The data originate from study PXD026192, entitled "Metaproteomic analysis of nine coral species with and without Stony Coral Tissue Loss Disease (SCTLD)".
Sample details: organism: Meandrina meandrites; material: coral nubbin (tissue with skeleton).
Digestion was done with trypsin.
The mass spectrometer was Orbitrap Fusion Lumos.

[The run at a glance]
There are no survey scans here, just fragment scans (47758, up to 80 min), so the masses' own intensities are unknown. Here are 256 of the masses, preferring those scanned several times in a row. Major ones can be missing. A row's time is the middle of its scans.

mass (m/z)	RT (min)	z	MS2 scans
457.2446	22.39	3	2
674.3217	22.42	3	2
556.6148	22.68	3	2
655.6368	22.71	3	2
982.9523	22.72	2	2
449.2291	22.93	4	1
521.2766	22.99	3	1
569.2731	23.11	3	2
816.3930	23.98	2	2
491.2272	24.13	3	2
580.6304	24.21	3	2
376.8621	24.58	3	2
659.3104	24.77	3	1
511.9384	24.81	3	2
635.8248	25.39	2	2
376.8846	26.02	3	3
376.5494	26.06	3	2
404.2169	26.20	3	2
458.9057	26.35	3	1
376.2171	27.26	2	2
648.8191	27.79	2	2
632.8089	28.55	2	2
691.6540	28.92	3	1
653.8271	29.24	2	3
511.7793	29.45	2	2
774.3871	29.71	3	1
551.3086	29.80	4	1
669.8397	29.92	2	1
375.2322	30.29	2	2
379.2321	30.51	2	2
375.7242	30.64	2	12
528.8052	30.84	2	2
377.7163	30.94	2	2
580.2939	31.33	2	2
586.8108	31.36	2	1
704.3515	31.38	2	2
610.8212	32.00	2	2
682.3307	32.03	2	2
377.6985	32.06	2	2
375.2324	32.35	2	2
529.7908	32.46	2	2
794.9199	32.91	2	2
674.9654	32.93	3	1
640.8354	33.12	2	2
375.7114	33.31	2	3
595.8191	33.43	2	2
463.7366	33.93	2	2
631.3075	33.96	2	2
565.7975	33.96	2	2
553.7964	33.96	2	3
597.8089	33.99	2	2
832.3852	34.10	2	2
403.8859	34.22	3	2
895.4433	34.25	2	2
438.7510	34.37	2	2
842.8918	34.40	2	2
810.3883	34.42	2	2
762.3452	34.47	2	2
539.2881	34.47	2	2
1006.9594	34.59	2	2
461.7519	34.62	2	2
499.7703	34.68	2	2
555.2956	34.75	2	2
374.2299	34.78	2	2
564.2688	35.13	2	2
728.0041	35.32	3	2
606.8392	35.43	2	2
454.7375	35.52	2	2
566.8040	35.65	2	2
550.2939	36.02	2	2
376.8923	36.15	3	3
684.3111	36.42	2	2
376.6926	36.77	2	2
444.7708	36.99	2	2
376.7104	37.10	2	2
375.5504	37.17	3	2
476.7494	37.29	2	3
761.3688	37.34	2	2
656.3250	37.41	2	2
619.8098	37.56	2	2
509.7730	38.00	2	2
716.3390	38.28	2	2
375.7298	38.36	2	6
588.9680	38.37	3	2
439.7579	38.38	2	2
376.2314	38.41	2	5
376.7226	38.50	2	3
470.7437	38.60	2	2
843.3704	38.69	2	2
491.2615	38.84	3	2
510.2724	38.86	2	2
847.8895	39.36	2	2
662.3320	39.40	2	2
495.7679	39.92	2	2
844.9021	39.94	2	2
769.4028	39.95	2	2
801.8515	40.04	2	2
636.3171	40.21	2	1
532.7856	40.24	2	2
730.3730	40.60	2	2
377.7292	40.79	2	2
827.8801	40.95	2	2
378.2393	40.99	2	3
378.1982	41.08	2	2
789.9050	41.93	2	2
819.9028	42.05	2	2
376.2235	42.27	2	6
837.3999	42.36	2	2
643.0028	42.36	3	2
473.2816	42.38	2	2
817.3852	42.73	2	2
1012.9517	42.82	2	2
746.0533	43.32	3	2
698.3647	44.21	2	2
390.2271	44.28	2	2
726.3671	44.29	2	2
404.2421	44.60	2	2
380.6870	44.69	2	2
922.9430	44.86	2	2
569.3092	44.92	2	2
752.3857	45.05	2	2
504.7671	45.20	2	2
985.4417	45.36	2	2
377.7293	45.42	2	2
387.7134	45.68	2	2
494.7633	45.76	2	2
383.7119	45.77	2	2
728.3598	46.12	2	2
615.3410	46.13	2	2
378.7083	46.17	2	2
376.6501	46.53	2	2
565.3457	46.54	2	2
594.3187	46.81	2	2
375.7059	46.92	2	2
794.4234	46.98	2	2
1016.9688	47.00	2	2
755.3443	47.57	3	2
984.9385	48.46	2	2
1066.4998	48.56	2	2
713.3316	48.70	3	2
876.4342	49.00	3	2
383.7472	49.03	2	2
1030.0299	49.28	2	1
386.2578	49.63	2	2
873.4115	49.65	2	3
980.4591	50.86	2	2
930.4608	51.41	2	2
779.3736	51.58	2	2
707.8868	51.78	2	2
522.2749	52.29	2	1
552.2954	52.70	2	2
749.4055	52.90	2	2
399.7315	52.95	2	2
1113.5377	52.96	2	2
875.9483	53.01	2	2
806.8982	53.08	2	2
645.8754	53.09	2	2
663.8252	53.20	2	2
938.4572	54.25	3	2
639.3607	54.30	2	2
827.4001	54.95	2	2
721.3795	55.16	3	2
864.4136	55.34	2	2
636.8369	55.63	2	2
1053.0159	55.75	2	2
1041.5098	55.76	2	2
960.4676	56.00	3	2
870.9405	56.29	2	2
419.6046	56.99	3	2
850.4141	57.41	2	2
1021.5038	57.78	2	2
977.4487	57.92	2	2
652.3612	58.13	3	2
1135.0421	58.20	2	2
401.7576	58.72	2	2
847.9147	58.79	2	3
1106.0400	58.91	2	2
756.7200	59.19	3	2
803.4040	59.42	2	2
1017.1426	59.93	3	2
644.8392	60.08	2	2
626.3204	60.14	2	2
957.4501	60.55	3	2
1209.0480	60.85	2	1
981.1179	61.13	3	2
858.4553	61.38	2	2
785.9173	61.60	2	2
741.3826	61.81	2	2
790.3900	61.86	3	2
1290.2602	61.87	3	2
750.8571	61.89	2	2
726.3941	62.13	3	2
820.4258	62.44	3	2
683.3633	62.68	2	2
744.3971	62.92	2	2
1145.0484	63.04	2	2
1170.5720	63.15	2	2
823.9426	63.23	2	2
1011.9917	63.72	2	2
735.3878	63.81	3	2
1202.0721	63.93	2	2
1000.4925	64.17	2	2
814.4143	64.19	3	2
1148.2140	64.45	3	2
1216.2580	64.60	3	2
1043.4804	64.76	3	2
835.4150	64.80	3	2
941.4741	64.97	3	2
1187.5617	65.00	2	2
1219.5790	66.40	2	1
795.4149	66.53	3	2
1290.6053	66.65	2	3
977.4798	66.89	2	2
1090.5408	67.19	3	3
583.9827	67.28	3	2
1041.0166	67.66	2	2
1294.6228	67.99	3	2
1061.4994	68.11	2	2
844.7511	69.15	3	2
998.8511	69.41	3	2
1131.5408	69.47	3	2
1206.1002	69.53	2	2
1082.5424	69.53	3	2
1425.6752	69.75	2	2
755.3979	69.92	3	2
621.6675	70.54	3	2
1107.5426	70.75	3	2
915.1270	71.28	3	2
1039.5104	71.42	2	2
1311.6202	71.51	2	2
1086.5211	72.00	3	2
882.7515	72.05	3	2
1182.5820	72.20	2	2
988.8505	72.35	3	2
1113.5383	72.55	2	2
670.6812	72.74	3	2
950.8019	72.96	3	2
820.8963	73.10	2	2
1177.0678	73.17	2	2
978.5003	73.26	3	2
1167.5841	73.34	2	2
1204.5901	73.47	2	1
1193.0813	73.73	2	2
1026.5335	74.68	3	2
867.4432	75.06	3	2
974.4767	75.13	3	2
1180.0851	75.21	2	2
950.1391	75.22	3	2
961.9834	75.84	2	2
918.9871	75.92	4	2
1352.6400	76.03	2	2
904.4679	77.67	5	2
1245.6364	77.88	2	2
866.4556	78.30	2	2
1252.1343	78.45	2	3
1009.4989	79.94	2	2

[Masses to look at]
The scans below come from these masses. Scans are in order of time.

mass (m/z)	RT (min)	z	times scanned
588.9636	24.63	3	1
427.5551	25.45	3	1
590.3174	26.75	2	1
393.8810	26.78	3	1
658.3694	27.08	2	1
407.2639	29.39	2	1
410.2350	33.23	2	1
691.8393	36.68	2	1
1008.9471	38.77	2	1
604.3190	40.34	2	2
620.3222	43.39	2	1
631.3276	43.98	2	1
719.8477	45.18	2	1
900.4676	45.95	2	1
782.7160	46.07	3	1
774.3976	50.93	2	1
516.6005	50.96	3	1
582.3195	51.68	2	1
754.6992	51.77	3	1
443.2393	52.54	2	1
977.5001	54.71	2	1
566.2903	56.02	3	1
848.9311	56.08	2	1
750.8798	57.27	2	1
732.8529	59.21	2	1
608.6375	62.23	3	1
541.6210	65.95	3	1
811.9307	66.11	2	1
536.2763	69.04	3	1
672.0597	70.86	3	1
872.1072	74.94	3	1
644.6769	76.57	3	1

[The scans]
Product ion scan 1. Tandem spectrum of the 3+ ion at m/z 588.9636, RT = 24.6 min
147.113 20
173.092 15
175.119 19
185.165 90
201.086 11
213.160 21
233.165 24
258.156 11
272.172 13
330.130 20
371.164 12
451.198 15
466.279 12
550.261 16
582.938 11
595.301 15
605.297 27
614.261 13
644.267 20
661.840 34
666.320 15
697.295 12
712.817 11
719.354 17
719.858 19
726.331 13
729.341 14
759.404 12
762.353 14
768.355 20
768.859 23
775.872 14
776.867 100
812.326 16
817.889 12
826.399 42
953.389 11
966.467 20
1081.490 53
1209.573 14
Peak assignments: [(776.867, "y12++"), (185.165, "a2"), (1081.490, "y8"), (826.399, "y13++"), (661.840, "y10++"), (605.297, "y9++"), (768.859, "y12-NH3++ iso1"), (213.160, "b2"), (330.130, "int VDD"), (768.355, "y12-NH3++"), (966.467, "y7"), (147.113, "y1"), (719.858, "y11++ iso1"), (719.354, "y11++"), (817.889, "y13-NH3++"), (466.279, "y3")]
Best hit: IVDDLKDENEQYRK (99%)

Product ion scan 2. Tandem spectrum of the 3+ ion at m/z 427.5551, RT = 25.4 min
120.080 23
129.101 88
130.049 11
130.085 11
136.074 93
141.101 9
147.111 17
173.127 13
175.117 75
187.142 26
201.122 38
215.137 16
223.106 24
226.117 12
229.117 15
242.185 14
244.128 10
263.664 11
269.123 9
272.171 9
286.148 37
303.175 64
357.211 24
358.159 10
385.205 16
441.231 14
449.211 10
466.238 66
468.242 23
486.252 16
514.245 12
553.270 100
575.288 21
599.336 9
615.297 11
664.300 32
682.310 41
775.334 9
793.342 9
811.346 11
Peak assignments: [(553.270, "y4"), (136.074, "immonium Y"), (175.117, "y1"), (466.238, "y3"), (303.175, "y2"), (682.310, "y5"), (201.122, "int DL-CO"), (286.148, "y2-NH3"), (664.300, "y5-H2O"), (357.211, "b3"), (486.252, "int KDLE"), (229.117, "int DL"), (242.185, "b2"), (811.346, "y6"), (449.211, "y3-NH3"), (244.128, "int KD"), (358.159, "int DLE"), (599.336, "b5"), (793.342, "y6-H2O")]
Best hit: LKDLEESYQR (99%)

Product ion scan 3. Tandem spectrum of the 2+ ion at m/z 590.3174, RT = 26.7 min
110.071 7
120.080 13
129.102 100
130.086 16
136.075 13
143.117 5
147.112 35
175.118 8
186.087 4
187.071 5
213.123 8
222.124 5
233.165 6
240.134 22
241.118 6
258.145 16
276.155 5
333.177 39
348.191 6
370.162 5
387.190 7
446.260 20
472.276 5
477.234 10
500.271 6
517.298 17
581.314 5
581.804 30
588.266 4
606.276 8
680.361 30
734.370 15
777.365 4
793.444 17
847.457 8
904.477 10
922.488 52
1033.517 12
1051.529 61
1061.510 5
Peak assignments: [(129.102, "y1-H2O"), (1051.529, "y9"), (922.488, "y8"), (333.177, "y3"), (147.112, "y1"), (581.804, "prec-NH3++"), (680.361, "y6"), (240.134, "b2-H2O"), (446.260, "y4"), (793.444, "y7"), (517.298, "y5"), (130.086, "y1-NH3"), (258.145, "b2"), (734.370, "b6"), (136.075, "immonium Y"), (1033.517, "b9"), (904.477, "b8"), (477.234, "int EIYA"), (847.457, "b7"), (387.190, "b3"), (348.191, "int IYA"), (241.118, "b2-NH3"), (500.271, "b4"), (581.314, "prec-H2O++"), (276.155, "y2"), (370.162, "b3-NH3"), (187.071, "int GE"), (472.276, "a4")]
Best hit: KEEIYAIGEK (99%)

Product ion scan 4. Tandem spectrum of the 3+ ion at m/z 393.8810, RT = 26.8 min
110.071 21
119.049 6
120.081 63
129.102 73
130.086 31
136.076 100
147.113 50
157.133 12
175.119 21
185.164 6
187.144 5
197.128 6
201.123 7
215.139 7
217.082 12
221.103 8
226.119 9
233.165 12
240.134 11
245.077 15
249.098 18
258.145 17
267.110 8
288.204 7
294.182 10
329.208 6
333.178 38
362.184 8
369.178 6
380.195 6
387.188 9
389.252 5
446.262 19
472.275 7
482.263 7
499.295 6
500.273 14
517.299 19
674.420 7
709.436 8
The same neutral mass as scan 3, in a different charge state and at about the same time. Shared peaks include scan 3's b2, b3, b4, y1, y3, y4 and y5.
Peak assignments: [(136.076, "immonium Y"), (129.102, "y1-H2O"), (147.113, "y1"), (333.178, "y3"), (130.086, "y1-NH3"), (517.299, "y5"), (446.262, "y4"), (258.145, "b2"), (500.273, "b4"), (240.134, "b2-H2O"), (387.188, "b3"), (482.263, "b4-H2O"), (472.275, "a4"), (369.178, "b3-H2O")]
Best hit: KEEIYAIGEK (99%)

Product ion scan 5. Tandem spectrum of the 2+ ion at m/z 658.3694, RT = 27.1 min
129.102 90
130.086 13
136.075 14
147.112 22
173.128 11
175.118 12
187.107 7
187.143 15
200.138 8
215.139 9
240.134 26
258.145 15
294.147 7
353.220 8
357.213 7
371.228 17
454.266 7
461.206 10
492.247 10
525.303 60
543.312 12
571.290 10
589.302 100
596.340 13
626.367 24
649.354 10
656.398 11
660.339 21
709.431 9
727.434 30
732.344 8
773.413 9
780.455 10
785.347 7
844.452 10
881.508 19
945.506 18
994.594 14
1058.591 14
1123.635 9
Peak assignments: [(589.302, "y5"), (129.102, "y1-H2O"), (525.303, "b5-H2O"), (727.434, "b7"), (240.134, "b2-H2O"), (626.367, "prec-CH4SO++"), (147.112, "y1"), (660.339, "y6"), (881.508, "y9-CH4SO"), (945.506, "y9"), (371.228, "b3"), (187.143, "int IT-CO"), (258.145, "b2"), (994.594, "y10-CH4SO"), (1058.591, "y10"), (130.086, "y1-NH3"), (596.340, "y6-CH4SO"), (543.312, "b5"), (656.398, "b6"), (780.455, "y8-CH4SO"), (649.354, "prec-H2O++"), (492.247, "y4"), (571.290, "y5-H2O"), (844.452, "y8"), (773.413, "y7"), (215.139, "int IT"), (1123.635, "y11-CH4SO"), (709.431, "b7-H2O"), (353.220, "b3-H2O"), (357.213, "int TALA"), (454.266, "b4-H2O"), (294.147, "y2")]
Best hit: KEITALAPPTM[+15.9949]K (98%)

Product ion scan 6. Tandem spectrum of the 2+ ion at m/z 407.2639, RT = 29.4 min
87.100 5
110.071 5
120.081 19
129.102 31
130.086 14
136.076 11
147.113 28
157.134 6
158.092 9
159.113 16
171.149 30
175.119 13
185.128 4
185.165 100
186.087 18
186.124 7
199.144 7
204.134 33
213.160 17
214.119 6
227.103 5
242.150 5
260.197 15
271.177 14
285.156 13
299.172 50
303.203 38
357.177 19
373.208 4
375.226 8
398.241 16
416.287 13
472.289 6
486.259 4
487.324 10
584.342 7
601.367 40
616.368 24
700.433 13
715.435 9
Peak assignments: [(185.165, "a2"), (299.172, "int NAL"), (601.367, "y6"), (303.203, "y3"), (204.134, "y2"), (129.102, "y1-H2O"), (147.113, "y1"), (186.087, "int NA"), (213.160, "b2"), (398.241, "b4"), (130.086, "y1-NH3"), (285.156, "int VNA"), (700.433, "y7"), (416.287, "y4"), (487.324, "y5"), (158.092, "int NA-CO"), (186.124, "y2-H2O"), (584.342, "y6-NH3"), (157.134, "int AL-CO"), (214.119, "int VN"), (185.128, "int AL")]
Best hit: LVNALVGK (99%)

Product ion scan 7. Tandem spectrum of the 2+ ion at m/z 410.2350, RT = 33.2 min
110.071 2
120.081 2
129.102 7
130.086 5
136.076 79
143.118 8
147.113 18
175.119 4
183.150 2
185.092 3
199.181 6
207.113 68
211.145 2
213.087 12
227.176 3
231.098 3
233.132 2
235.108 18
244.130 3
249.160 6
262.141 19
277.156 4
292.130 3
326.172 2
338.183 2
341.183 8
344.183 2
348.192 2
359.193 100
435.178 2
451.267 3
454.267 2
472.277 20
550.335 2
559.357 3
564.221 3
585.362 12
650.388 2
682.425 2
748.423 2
Peak assignments: [(359.193, "y3"), (136.076, "immonium Y"), (207.113, "a2"), (472.277, "y4"), (262.141, "y2"), (147.113, "y1"), (235.108, "b2"), (585.362, "y5"), (213.087, "int PD"), (341.183, "y3-H2O"), (129.102, "y1-H2O"), (249.160, "int YL-CO"), (199.181, "int LL-CO"), (130.086, "y1-NH3"), (277.156, "int YL"), (227.176, "int LL"), (185.092, "int PD-CO"), (244.130, "y2-H2O"), (454.267, "y4-H2O"), (326.172, "int LPD"), (348.192, "b3"), (183.150, "int LP-CO"), (211.145, "int LP"), (748.423, "y6")]
Best hit: AYLLPDK (95%)

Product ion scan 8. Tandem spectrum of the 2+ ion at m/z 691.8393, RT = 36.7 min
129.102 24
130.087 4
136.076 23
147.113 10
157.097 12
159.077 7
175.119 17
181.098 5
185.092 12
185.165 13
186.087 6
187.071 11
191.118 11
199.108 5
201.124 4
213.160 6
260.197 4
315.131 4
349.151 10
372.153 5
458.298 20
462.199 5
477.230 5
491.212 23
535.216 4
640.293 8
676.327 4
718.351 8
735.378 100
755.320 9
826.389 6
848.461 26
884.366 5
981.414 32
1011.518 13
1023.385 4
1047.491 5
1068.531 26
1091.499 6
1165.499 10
Peak assignments: [(735.378, "y6"), (848.461, "y7"), (1068.531, "y9"), (136.076, "immonium Y"), (175.119, "y1"), (1011.518, "y8"), (185.092, "int PS"), (157.097, "int PS-CO"), (187.071, "b2"), (349.151, "int QGY"), (718.351, "y6-NH3"), (159.077, "a2"), (1091.499, "b10-H2O"), (186.087, "int QG"), (462.199, "int PSNY"), (372.153, "b4"), (315.131, "b3"), (535.216, "b5")]
Best hit: GEQGYIPSNYVR (99%)

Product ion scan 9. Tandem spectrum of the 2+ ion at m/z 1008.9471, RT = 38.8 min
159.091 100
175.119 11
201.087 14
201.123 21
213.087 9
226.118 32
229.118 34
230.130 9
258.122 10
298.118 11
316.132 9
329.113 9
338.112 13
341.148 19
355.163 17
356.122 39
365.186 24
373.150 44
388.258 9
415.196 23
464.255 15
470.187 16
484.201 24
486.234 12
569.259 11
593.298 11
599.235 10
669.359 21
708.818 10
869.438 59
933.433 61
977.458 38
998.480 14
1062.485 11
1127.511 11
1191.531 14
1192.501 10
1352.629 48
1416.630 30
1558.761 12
Peak assignments: no ion series assigned
Best hit: none found

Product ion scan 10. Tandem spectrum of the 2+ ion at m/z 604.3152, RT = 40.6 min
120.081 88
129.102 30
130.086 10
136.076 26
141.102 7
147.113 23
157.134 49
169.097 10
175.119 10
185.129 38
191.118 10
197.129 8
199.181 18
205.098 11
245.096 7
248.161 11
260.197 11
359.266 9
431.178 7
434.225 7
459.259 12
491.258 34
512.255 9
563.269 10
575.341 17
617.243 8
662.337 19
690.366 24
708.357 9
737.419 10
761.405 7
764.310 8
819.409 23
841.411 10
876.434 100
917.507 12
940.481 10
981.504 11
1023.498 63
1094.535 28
Peak assignments: [(876.434, "y8"), (120.081, "immonium F"), (1023.498, "y9"), (157.134, "a2"), (185.129, "b2"), (129.102, "y1-H2O"), (1094.535, "y10"), (690.366, "y6"), (147.113, "y1"), (819.409, "y7"), (575.341, "y5"), (260.197, "y2"), (205.098, "int FG"), (130.086, "y1-NH3"), (359.266, "y3"), (512.255, "y9++"), (431.178, "int DSEV")]
Best hit: LAFGEDSEVIK (99%)

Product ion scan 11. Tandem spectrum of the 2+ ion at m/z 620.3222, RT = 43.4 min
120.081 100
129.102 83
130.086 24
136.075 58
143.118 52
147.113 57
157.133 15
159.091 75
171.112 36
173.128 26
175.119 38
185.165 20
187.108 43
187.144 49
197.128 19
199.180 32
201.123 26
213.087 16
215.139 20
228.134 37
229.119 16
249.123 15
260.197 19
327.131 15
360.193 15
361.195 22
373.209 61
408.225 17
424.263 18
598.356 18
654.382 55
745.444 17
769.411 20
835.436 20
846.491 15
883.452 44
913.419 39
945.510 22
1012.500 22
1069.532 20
Peak assignments: [(129.102, "y1-H2O"), (159.091, "immonium W"), (373.209, "y3"), (147.113, "y1"), (654.382, "y6"), (143.118, "a2"), (883.452, "y8"), (171.112, "b2"), (130.086, "y1-NH3"), (1069.532, "y9"), (769.411, "y7"), (327.131, "int NDP")]
Best hit: VAWNDPLAPEK (99%)

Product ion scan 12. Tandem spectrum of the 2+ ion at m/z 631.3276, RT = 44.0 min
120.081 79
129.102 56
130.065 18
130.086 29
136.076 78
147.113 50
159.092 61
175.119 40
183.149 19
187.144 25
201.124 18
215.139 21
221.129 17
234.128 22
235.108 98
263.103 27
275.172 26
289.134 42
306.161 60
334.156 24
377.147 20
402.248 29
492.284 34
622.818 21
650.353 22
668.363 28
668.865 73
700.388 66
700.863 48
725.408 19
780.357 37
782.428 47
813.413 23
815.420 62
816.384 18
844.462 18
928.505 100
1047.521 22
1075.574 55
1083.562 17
Peak assignments: [(120.081, "immonium F"), (136.076, "immonium Y"), (129.102, "y1-H2O"), (147.113, "y1"), (492.284, "y4"), (130.086, "y1-NH3"), (187.144, "a2"), (813.413, "y7"), (1047.521, "y9"), (650.353, "y6"), (215.139, "b2"), (622.818, "prec-NH3++")]
Best hit: ITSFYSAPFTK (90%)

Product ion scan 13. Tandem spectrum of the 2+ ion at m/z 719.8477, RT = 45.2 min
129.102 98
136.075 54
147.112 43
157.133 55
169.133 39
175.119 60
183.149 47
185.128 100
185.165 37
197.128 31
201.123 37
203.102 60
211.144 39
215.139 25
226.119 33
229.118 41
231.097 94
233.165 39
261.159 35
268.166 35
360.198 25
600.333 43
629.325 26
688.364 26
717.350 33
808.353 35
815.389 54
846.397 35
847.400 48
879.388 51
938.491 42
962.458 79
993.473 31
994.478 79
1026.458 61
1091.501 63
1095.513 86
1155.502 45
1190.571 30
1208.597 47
Peak assignments: no ion series assigned
Best hit: no confident match

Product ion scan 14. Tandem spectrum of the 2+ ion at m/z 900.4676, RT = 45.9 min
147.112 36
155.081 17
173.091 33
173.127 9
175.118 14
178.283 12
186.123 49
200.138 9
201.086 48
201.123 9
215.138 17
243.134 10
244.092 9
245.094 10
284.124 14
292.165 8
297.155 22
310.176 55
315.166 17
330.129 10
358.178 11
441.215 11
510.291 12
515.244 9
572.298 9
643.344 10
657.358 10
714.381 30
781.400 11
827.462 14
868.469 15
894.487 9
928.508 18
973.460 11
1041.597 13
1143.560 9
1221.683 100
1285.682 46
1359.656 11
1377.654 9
Peak assignments: [(1221.683, "y11-CH4SO"), (310.176, "y2"), (186.123, "int GK"), (201.086, "b2"), (1285.682, "y11"), (147.112, "y1"), (173.091, "a2"), (714.381, "y6"), (297.155, "int EGK-H2O"), (928.508, "y8"), (215.138, "int LT"), (315.166, "int EGK"), (868.469, "prec-CH4SO++"), (827.462, "y7"), (1041.597, "y9"), (510.291, "y4"), (973.460, "b9"), (1359.656, "b13-H2O"), (358.178, "int PM[+15.9949]L"), (657.358, "y5"), (330.129, "b3"), (245.094, "int PM[+15.9949]"), (643.344, "y11++"), (1143.560, "b11"), (173.127, "int SI-CO"), (201.123, "int SI"), (515.244, "b5"), (1377.654, "b13"), (292.165, "y2-H2O")]
Best hit: AEEGKPM[+15.9949]LTIGFSIYK (99%)

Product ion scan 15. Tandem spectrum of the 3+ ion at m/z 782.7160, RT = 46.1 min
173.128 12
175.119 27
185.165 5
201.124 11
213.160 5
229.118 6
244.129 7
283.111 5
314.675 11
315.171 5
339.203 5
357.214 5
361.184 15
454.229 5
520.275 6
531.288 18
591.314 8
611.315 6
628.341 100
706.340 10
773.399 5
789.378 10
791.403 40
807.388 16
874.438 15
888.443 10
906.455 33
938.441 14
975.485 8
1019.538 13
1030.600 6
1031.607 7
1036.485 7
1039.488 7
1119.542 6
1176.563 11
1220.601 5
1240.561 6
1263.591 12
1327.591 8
Peak assignments: [(628.341, "y6"), (791.403, "y7"), (906.455, "b8"), (175.119, "y1"), (531.288, "y5"), (807.388, "b7"), (361.184, "y3"), (874.438, "y8-CH4SO"), (938.441, "y8"), (1019.538, "b9"), (1263.591, "y13-CH4SO"), (173.128, "int TV-CO"), (314.675, "y6++"), (201.124, "int TV"), (1176.563, "y12-CH4SO"), (706.340, "b6"), (888.443, "b8-H2O"), (789.378, "b7-H2O"), (975.485, "y9-CH4SO"), (1327.591, "y13"), (591.314, "b5"), (1039.488, "y9"), (244.129, "b2"), (1240.561, "y12"), (1119.542, "y11-CH4SO"), (229.118, "int DL"), (520.275, "b4"), (611.315, "y6-NH3"), (357.214, "b3"), (773.399, "y7-H2O"), (213.160, "int VL"), (454.229, "int PGIAD"), (185.165, "int VL-CO"), (339.203, "b3-H2O")]
Best hit: KDLYAN[+0.9840]TVLSGGSTM[+15.9949]YPGIADR (99%)

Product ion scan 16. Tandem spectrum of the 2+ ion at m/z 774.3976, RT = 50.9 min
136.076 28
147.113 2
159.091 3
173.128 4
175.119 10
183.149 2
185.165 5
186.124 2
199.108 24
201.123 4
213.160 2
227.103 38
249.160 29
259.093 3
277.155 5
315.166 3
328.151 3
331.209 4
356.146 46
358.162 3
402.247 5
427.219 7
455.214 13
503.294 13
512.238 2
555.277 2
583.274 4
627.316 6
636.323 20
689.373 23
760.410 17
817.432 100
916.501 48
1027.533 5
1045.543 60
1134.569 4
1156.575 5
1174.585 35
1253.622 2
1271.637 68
Peak assignments: [(817.432, "y8"), (1271.637, "y12"), (1045.543, "y10"), (916.501, "y9"), (356.146, "int PEE"), (227.103, "int PE"), (1174.585, "y11"), (249.160, "a2"), (136.076, "immonium Y"), (199.108, "int PE-CO"), (689.373, "y6"), (636.323, "y12++"), (760.410, "y7"), (455.214, "int PEEV"), (503.294, "y5"), (175.119, "y1"), (627.316, "y12-H2O++"), (402.247, "y4"), (1156.575, "y11-H2O"), (1027.533, "y10-H2O"), (277.155, "b2"), (331.209, "y3"), (583.274, "int PEEVGA"), (358.162, "int EEV"), (259.093, "int EE"), (159.091, "immonium W"), (1253.622, "y12-H2O"), (512.238, "int PEEVG")]
Best hit: YLPEEVGAWTAGVR (99%)

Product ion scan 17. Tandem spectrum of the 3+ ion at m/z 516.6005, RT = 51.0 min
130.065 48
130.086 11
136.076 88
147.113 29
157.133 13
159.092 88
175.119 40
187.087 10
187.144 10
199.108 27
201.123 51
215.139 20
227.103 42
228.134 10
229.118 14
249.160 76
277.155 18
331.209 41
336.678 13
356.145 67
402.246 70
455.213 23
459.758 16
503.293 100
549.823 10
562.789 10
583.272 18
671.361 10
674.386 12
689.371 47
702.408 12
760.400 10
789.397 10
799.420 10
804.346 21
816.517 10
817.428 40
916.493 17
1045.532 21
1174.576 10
Same neutral mass as scan 16, at another charge and at about the same time. The peaks in common include that scan's y4, y5, y6, y7, y8, y9, y10 and y11.
Peak assignments: [(503.293, "y5"), (159.092, "immonium W"), (136.076, "immonium Y"), (249.160, "a2"), (402.246, "y4"), (356.145, "int PEE"), (201.123, "int EV-CO"), (689.371, "y6"), (227.103, "int PE"), (331.209, "y3"), (817.428, "y8"), (175.119, "y1"), (199.108, "int PE-CO"), (455.213, "int PEEV"), (1045.532, "y10"), (583.272, "int PEEVGA"), (277.155, "b2"), (916.493, "y9"), (229.118, "int EV"), (336.678, "y6-NH3++"), (760.400, "y7"), (671.361, "y6-H2O"), (1174.576, "y11"), (228.134, "int VGA"), (799.420, "y8-H2O")]
Best hit: YLPEEVGAWTAGVR (99%)

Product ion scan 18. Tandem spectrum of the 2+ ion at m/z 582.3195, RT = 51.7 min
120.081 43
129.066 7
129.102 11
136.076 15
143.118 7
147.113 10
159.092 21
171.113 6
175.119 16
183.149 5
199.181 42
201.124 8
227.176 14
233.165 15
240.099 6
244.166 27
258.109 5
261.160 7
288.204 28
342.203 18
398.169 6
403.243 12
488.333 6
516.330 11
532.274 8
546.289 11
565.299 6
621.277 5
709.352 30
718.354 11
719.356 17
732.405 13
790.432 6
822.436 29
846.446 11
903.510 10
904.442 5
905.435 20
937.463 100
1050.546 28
Peak assignments: [(937.463, "y7"), (199.181, "a2"), (709.352, "y5"), (822.436, "y6"), (288.204, "y2"), (1050.546, "y8"), (342.203, "b3"), (175.119, "y1"), (136.076, "immonium Y"), (227.176, "b2"), (546.289, "y4")]
Best hit: ILDLYEELR (99%)

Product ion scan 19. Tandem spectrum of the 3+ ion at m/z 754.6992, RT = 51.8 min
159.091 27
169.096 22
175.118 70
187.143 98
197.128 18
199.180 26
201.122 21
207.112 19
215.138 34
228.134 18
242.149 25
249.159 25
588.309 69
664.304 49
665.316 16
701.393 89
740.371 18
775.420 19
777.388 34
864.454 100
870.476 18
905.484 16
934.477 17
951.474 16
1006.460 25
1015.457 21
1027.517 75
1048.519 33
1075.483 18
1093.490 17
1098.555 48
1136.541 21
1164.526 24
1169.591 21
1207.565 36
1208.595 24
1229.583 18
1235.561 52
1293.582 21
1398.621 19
Peak assignments: [(864.454, "y7"), (701.393, "y6"), (1027.517, "y8"), (175.118, "y1"), (588.309, "y5"), (1235.561, "b11"), (664.304, "b5"), (1098.555, "y9"), (1207.565, "a11"), (777.388, "b6"), (1006.460, "b8"), (242.149, "int QL"), (1164.526, "b10"), (1169.591, "y10"), (1398.621, "b12"), (228.134, "int LN"), (1075.483, "b9-H2O"), (1093.490, "b9")]
Best hit: SREYQLNDSAAYYLNALDR (99%)

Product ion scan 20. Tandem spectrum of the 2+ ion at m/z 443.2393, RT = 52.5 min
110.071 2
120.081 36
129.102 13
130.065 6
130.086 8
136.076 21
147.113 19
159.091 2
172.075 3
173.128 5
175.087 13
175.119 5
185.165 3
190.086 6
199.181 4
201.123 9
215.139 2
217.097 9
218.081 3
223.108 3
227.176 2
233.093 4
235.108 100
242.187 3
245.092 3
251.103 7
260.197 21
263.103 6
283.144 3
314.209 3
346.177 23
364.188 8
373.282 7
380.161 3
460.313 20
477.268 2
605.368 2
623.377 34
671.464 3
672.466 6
Peak assignments: [(235.108, "a2"), (120.081, "immonium F"), (623.377, "y5"), (346.177, "int YSL-H2O"), (136.076, "immonium Y"), (260.197, "y2"), (460.313, "y4"), (147.113, "y1"), (129.102, "y1-H2O"), (201.123, "int SL"), (130.086, "y1-NH3"), (364.188, "int YSL"), (373.282, "y3"), (251.103, "int YS"), (263.103, "b2"), (173.128, "int SL-CO"), (233.093, "int YS-H2O"), (199.181, "int LI-CO"), (314.209, "int SLI"), (223.108, "int YS-CO"), (242.187, "y2-H2O"), (245.092, "b2-H2O"), (227.176, "int LI"), (477.268, "int YSLI"), (605.368, "y5-H2O")]
Best hit: DFYSLIK (90%)

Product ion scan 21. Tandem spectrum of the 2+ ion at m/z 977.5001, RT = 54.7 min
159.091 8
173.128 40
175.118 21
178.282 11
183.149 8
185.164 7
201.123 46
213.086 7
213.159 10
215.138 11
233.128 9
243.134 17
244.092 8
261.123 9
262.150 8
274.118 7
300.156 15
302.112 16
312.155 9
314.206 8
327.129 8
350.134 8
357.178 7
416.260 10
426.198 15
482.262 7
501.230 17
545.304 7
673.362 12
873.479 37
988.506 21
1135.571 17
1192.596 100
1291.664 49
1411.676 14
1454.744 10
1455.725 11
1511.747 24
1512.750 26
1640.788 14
Peak assignments: [(1192.596, "y10"), (1291.664, "y11"), (201.123, "b2"), (173.128, "a2"), (873.479, "y7"), (1512.750, "y13 iso1"), (1511.747, "y13"), (988.506, "y8"), (175.118, "y1"), (243.134, "int LE"), (1135.571, "y9"), (300.156, "int LEG"), (1640.788, "y14"), (673.362, "y5"), (215.138, "int LE-CO"), (213.159, "int VL"), (416.260, "y3"), (350.134, "int EGY"), (314.206, "b3"), (545.304, "y4"), (482.262, "b5-H2O"), (185.164, "int VL-CO"), (357.178, "int VQE")]
Best hit: TVLEGYVGFDTVQEQIR (99%)

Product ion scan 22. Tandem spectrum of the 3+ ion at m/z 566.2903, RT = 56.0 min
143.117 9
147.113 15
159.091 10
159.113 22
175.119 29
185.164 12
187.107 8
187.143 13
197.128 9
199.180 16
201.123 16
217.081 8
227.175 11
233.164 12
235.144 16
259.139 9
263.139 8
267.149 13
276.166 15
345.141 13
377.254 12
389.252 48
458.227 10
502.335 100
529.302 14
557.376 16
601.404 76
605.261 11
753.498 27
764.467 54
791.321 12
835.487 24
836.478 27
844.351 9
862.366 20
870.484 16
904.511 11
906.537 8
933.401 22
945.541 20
Peak assignments: no ion series assigned
Best hit: no reliable match

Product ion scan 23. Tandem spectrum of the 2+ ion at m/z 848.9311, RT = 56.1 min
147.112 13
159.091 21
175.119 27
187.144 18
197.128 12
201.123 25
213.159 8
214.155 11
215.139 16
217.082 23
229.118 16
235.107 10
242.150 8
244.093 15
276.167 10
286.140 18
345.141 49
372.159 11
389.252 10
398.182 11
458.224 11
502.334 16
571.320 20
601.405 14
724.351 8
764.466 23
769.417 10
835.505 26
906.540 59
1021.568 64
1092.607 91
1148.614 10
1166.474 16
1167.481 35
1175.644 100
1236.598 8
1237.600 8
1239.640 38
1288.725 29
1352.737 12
Peak assignments: no ion series assigned
Best hit: no reliable match

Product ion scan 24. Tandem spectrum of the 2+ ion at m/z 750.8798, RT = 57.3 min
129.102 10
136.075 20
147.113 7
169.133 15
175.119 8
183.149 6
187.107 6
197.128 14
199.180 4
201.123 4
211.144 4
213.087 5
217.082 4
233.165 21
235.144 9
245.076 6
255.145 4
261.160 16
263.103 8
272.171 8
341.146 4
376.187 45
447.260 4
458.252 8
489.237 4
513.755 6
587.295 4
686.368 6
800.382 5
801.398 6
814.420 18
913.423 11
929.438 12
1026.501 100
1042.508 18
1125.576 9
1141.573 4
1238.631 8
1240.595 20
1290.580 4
Peak assignments: [(1026.501, "y8"), (376.187, "b3"), (233.165, "a2"), (1240.595, "y10"), (814.420, "y6"), (261.160, "b2"), (169.133, "int VP-CO"), (197.128, "int VP"), (929.438, "y7"), (1125.576, "y9"), (458.252, "y3"), (272.171, "y2"), (175.119, "y1"), (263.103, "int FD"), (686.368, "y5"), (513.755, "y8++"), (213.087, "int PD"), (341.146, "int PDQ"), (587.295, "y4"), (255.145, "y2-NH3")]
Best hit: LFDVPDQVEWPR (99%)

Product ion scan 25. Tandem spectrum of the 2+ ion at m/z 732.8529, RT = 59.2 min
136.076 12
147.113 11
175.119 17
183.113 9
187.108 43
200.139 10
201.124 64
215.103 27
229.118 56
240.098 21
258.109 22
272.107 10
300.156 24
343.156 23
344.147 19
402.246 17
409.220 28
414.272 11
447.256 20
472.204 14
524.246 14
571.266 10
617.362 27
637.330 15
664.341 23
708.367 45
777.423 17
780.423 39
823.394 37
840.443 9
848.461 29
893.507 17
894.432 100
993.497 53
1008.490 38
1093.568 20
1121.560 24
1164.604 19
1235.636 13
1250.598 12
Peak assignments: [(894.432, "y8"), (201.124, "int VE-CO"), (229.118, "int VE"), (993.497, "y9"), (708.367, "y6"), (187.108, "a2"), (823.394, "y7"), (409.220, "y3"), (215.103, "b2"), (300.156, "int DAL"), (1121.560, "y10"), (258.109, "int EQ"), (240.098, "int EQ-H2O"), (344.147, "b3"), (175.119, "y1"), (637.330, "y5"), (472.204, "b4"), (524.246, "y4"), (1250.598, "y11"), (571.266, "b5")]
Best hit: DVEQVADALDSFR (99%)

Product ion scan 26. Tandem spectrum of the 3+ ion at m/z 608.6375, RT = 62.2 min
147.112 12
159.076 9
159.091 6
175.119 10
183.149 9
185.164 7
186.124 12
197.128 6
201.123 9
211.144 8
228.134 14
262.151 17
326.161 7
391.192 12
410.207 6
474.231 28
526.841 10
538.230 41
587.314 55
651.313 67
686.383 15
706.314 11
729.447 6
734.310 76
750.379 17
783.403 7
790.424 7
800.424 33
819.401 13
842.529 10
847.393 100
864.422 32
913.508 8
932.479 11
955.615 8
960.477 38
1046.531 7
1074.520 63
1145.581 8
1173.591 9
Peak assignments: [(847.393, "b7"), (734.310, "b6"), (651.313, "y5"), (1074.520, "b9"), (587.314, "y5-CH4SO"), (538.230, "y4"), (960.477, "b8"), (800.424, "y7-CH4SO"), (864.422, "y7"), (474.231, "y4-CH4SO"), (262.151, "y2"), (750.379, "y6"), (686.383, "y6-CH4SO"), (228.134, "int LN"), (819.401, "a7"), (391.192, "y3"), (932.479, "a8"), (706.314, "a6"), (175.119, "y1"), (1173.591, "b10"), (159.076, "a2"), (913.508, "y8-CH4SO"), (326.161, "y5++"), (1046.531, "a9")]
Best hit: DAFRDEILNVLM[+15.9949]Q[+0.9840]SR (99%)

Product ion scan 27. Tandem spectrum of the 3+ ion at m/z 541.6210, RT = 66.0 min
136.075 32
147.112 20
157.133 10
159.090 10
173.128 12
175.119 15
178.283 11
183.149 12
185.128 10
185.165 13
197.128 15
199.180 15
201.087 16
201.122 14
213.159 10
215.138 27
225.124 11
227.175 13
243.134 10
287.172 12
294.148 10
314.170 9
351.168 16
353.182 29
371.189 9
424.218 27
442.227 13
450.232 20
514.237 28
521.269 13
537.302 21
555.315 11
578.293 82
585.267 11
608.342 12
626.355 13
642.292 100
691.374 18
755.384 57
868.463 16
Peak assignments: [(642.292, "y6"), (578.293, "y6-CH4SO"), (755.384, "b7"), (136.075, "immonium Y"), (353.182, "b3-H2O"), (514.237, "y4"), (215.138, "a2"), (424.218, "b4-H2O"), (537.302, "b5-H2O"), (147.112, "y1"), (450.232, "y4-CH4SO"), (691.374, "y7-CH4SO"), (351.168, "y3"), (868.463, "b8"), (201.087, "int AE"), (199.180, "int LL-CO"), (521.269, "y5-CH4SO"), (626.355, "b6"), (227.175, "int LL"), (442.227, "b4"), (608.342, "b6-H2O"), (287.172, "y3-CH4SO"), (225.124, "b2-H2O"), (555.315, "b5"), (585.267, "y5"), (157.133, "int AL-CO"), (185.128, "int AL"), (294.148, "y2"), (243.134, "b2"), (371.189, "b3"), (314.170, "int LAE")]
Best hit: ELQALAELLGAYGM[+15.9949]K (99%)

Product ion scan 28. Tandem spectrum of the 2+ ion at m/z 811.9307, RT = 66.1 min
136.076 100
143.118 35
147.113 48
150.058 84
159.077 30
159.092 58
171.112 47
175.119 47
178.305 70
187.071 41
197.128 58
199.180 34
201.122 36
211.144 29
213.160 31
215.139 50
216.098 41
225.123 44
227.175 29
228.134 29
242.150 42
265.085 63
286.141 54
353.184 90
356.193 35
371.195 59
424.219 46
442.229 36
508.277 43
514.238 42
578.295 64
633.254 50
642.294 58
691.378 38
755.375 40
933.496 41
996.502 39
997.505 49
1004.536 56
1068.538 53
The same neutral mass as scan 27, in a different charge state and at about the same time. The peaks in common include scan 27's b3, b4, y1, y4 and y6.
Peak assignments: [(136.076, "immonium Y"), (353.184, "b3-H2O"), (578.295, "y6-CH4SO"), (371.195, "b3"), (642.294, "y6"), (1004.536, "y10-CH4SO"), (1068.538, "y10"), (215.139, "a2"), (997.505, "y9"), (147.113, "y1"), (424.219, "b4-H2O"), (225.123, "b2-H2O"), (242.150, "int LGA"), (514.238, "y4"), (755.375, "y7"), (691.378, "y7-CH4SO"), (442.229, "b4")]
Best hit: ELQALAELLGAYGM[+15.9949]K (99%)

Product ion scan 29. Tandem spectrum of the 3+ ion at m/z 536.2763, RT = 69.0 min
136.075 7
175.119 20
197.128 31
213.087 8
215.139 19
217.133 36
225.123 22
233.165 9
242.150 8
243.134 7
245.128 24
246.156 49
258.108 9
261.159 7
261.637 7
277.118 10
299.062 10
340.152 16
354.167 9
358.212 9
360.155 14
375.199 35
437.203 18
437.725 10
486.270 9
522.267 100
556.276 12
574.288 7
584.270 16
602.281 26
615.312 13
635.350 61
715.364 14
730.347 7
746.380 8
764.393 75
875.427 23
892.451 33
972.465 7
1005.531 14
Peak assignments: [(522.267, "y4"), (764.393, "y6"), (635.350, "y5"), (246.156, "y2"), (217.133, "int PF-CO"), (375.199, "y3"), (892.451, "y7"), (602.281, "b5"), (245.128, "int PF"), (875.427, "y7-NH3"), (225.123, "b2-H2O"), (175.119, "y1"), (215.139, "a2"), (437.203, "b4-H2O"), (340.152, "b3-H2O"), (584.270, "b5-H2O"), (1005.531, "y8"), (360.155, "int DPF"), (715.364, "b6"), (615.312, "int PFLQE"), (277.118, "int FE"), (437.725, "y7-H2O++"), (258.108, "int QE"), (358.212, "int PFL"), (233.165, "int FL-CO"), (486.270, "int PFLQ"), (746.380, "y6-H2O"), (213.087, "int DP"), (242.150, "int LQ"), (574.288, "a5"), (243.134, "b2"), (261.159, "int FL"), (972.465, "b8"), (261.637, "y4++")]
Best hit: ELDPFLQELFEAR (99%)

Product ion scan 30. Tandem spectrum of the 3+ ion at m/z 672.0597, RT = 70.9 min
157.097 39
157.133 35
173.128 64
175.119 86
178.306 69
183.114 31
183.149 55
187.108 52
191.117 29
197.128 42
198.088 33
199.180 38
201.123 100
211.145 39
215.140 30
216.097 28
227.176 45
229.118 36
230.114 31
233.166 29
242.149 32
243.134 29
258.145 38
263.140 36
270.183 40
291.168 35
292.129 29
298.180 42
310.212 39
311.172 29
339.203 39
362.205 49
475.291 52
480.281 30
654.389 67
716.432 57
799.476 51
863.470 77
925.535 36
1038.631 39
Peak assignments: [(863.470, "y8"), (716.432, "y7"), (475.291, "y5"), (799.476, "y8-CH4SO"), (362.205, "y4"), (1038.631, "b11"), (925.535, "b10"), (291.168, "y3")]
Best hit: LGISPIVTSGLIM[+15.9949]QLLAGSK (90%)

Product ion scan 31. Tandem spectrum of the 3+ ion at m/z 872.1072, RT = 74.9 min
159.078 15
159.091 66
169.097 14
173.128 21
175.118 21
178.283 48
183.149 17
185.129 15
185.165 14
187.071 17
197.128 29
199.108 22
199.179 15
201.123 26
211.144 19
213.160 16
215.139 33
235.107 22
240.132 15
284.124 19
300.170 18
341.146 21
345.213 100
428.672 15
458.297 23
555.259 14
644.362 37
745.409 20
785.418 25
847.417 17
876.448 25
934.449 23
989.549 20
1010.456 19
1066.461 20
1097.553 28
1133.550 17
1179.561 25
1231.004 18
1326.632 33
Peak assignments: [(345.213, "y3"), (159.091, "immonium W"), (644.362, "y6"), (1326.632, "b13"), (876.448, "y8"), (1179.561, "b12"), (458.297, "y4"), (199.108, "int PT"), (745.409, "y7"), (1066.461, "b11"), (211.144, "int PL"), (284.124, "int PEG"), (300.170, "int WL"), (183.149, "int PL-CO"), (187.071, "b2"), (159.078, "a2")]
Best hit: ADGGE[+14.0157]EPLPEGIFWLLMTGEIPTK (10%); or ADGGEE[+14.0157]PLPEGIFWLLMTGEIPTK (10%); or ADGGEEPLPE[+14.0157]GIFWLLMTGEIPTK (10%)
Too few site-determining ions to place the modification firmly.

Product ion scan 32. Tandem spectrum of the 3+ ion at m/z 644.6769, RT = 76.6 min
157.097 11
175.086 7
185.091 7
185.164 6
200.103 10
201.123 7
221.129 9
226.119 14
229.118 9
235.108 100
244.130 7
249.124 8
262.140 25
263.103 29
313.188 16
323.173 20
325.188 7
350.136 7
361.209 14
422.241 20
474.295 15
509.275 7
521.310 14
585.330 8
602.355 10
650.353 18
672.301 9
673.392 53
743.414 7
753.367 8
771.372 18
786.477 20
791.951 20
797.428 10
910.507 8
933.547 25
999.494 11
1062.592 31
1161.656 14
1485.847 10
Peak assignments: [(235.108, "a2"), (673.392, "y6"), (1062.592, "y9"), (263.103, "b2"), (933.547, "y8"), (262.140, "y2"), (323.173, "int PPQ"), (791.951, "y14++"), (422.241, "int PPQV"), (786.477, "y7"), (650.353, "int PPQVVE"), (771.372, "b7"), (313.188, "int LAQ"), (474.295, "y4"), (361.209, "y3"), (521.310, "int PPQVV"), (226.119, "int PQ"), (1161.656, "y10"), (157.097, "int SP-CO"), (999.494, "b9"), (602.355, "y5"), (1485.847, "y13"), (200.103, "int AQ"), (672.301, "b6"), (229.118, "int VE"), (753.367, "b7-H2O"), (585.330, "y5-NH3"), (201.123, "int VE-CO"), (350.136, "b3"), (244.130, "y2-H2O"), (185.091, "int SP"), (743.414, "y13++"), (325.188, "int PQV")]
Best hit: DFSPPQVVEFLAQLVDK (99%)

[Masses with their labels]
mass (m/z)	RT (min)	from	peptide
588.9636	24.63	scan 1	IVDDLKDENEQYRK
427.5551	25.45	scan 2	LKDLEESYQR
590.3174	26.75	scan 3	KEEIYAIGEK
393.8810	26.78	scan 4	KEEIYAIGEK
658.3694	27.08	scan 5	KEITALAPPTM[+15.9949]K
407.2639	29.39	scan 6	LVNALVGK
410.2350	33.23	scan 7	AYLLPDK
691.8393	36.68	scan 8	GEQGYIPSNYVR
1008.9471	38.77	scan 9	unassigned
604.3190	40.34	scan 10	LAFGEDSEVIK
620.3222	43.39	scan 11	VAWNDPLAPEK
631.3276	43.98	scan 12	ITSFYSAPFTK
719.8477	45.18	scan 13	unassigned
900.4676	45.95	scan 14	AEEGKPM[+15.9949]LTIGFSIYK
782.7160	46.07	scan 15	KDLYAN[+0.9840]TVLSGGSTM[+15.9949]YPGIADR
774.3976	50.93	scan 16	YLPEEVGAWTAGVR
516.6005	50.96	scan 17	YLPEEVGAWTAGVR
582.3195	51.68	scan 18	ILDLYEELR
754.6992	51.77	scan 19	SREYQLNDSAAYYLNALDR
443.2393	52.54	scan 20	DFYSLIK
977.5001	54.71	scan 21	TVLEGYVGFDTVQEQIR
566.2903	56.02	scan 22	unassigned
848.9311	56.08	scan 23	unassigned
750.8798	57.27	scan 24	LFDVPDQVEWPR
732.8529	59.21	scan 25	DVEQVADALDSFR
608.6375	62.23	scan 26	DAFRDEILNVLM[+15.9949]Q[+0.9840]SR
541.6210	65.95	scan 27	ELQALAELLGAYGM[+15.9949]K
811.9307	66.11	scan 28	ELQALAELLGAYGM[+15.9949]K
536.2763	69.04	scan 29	ELDPFLQELFEAR
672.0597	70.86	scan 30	LGISPIVTSGLIM[+15.9949]QLLAGSK
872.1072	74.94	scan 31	ADGGE[+14.0157]EPLPEGIFWLLMTGEIPTK (only a guess)
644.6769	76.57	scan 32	DFSPPQVVEFLAQLVDK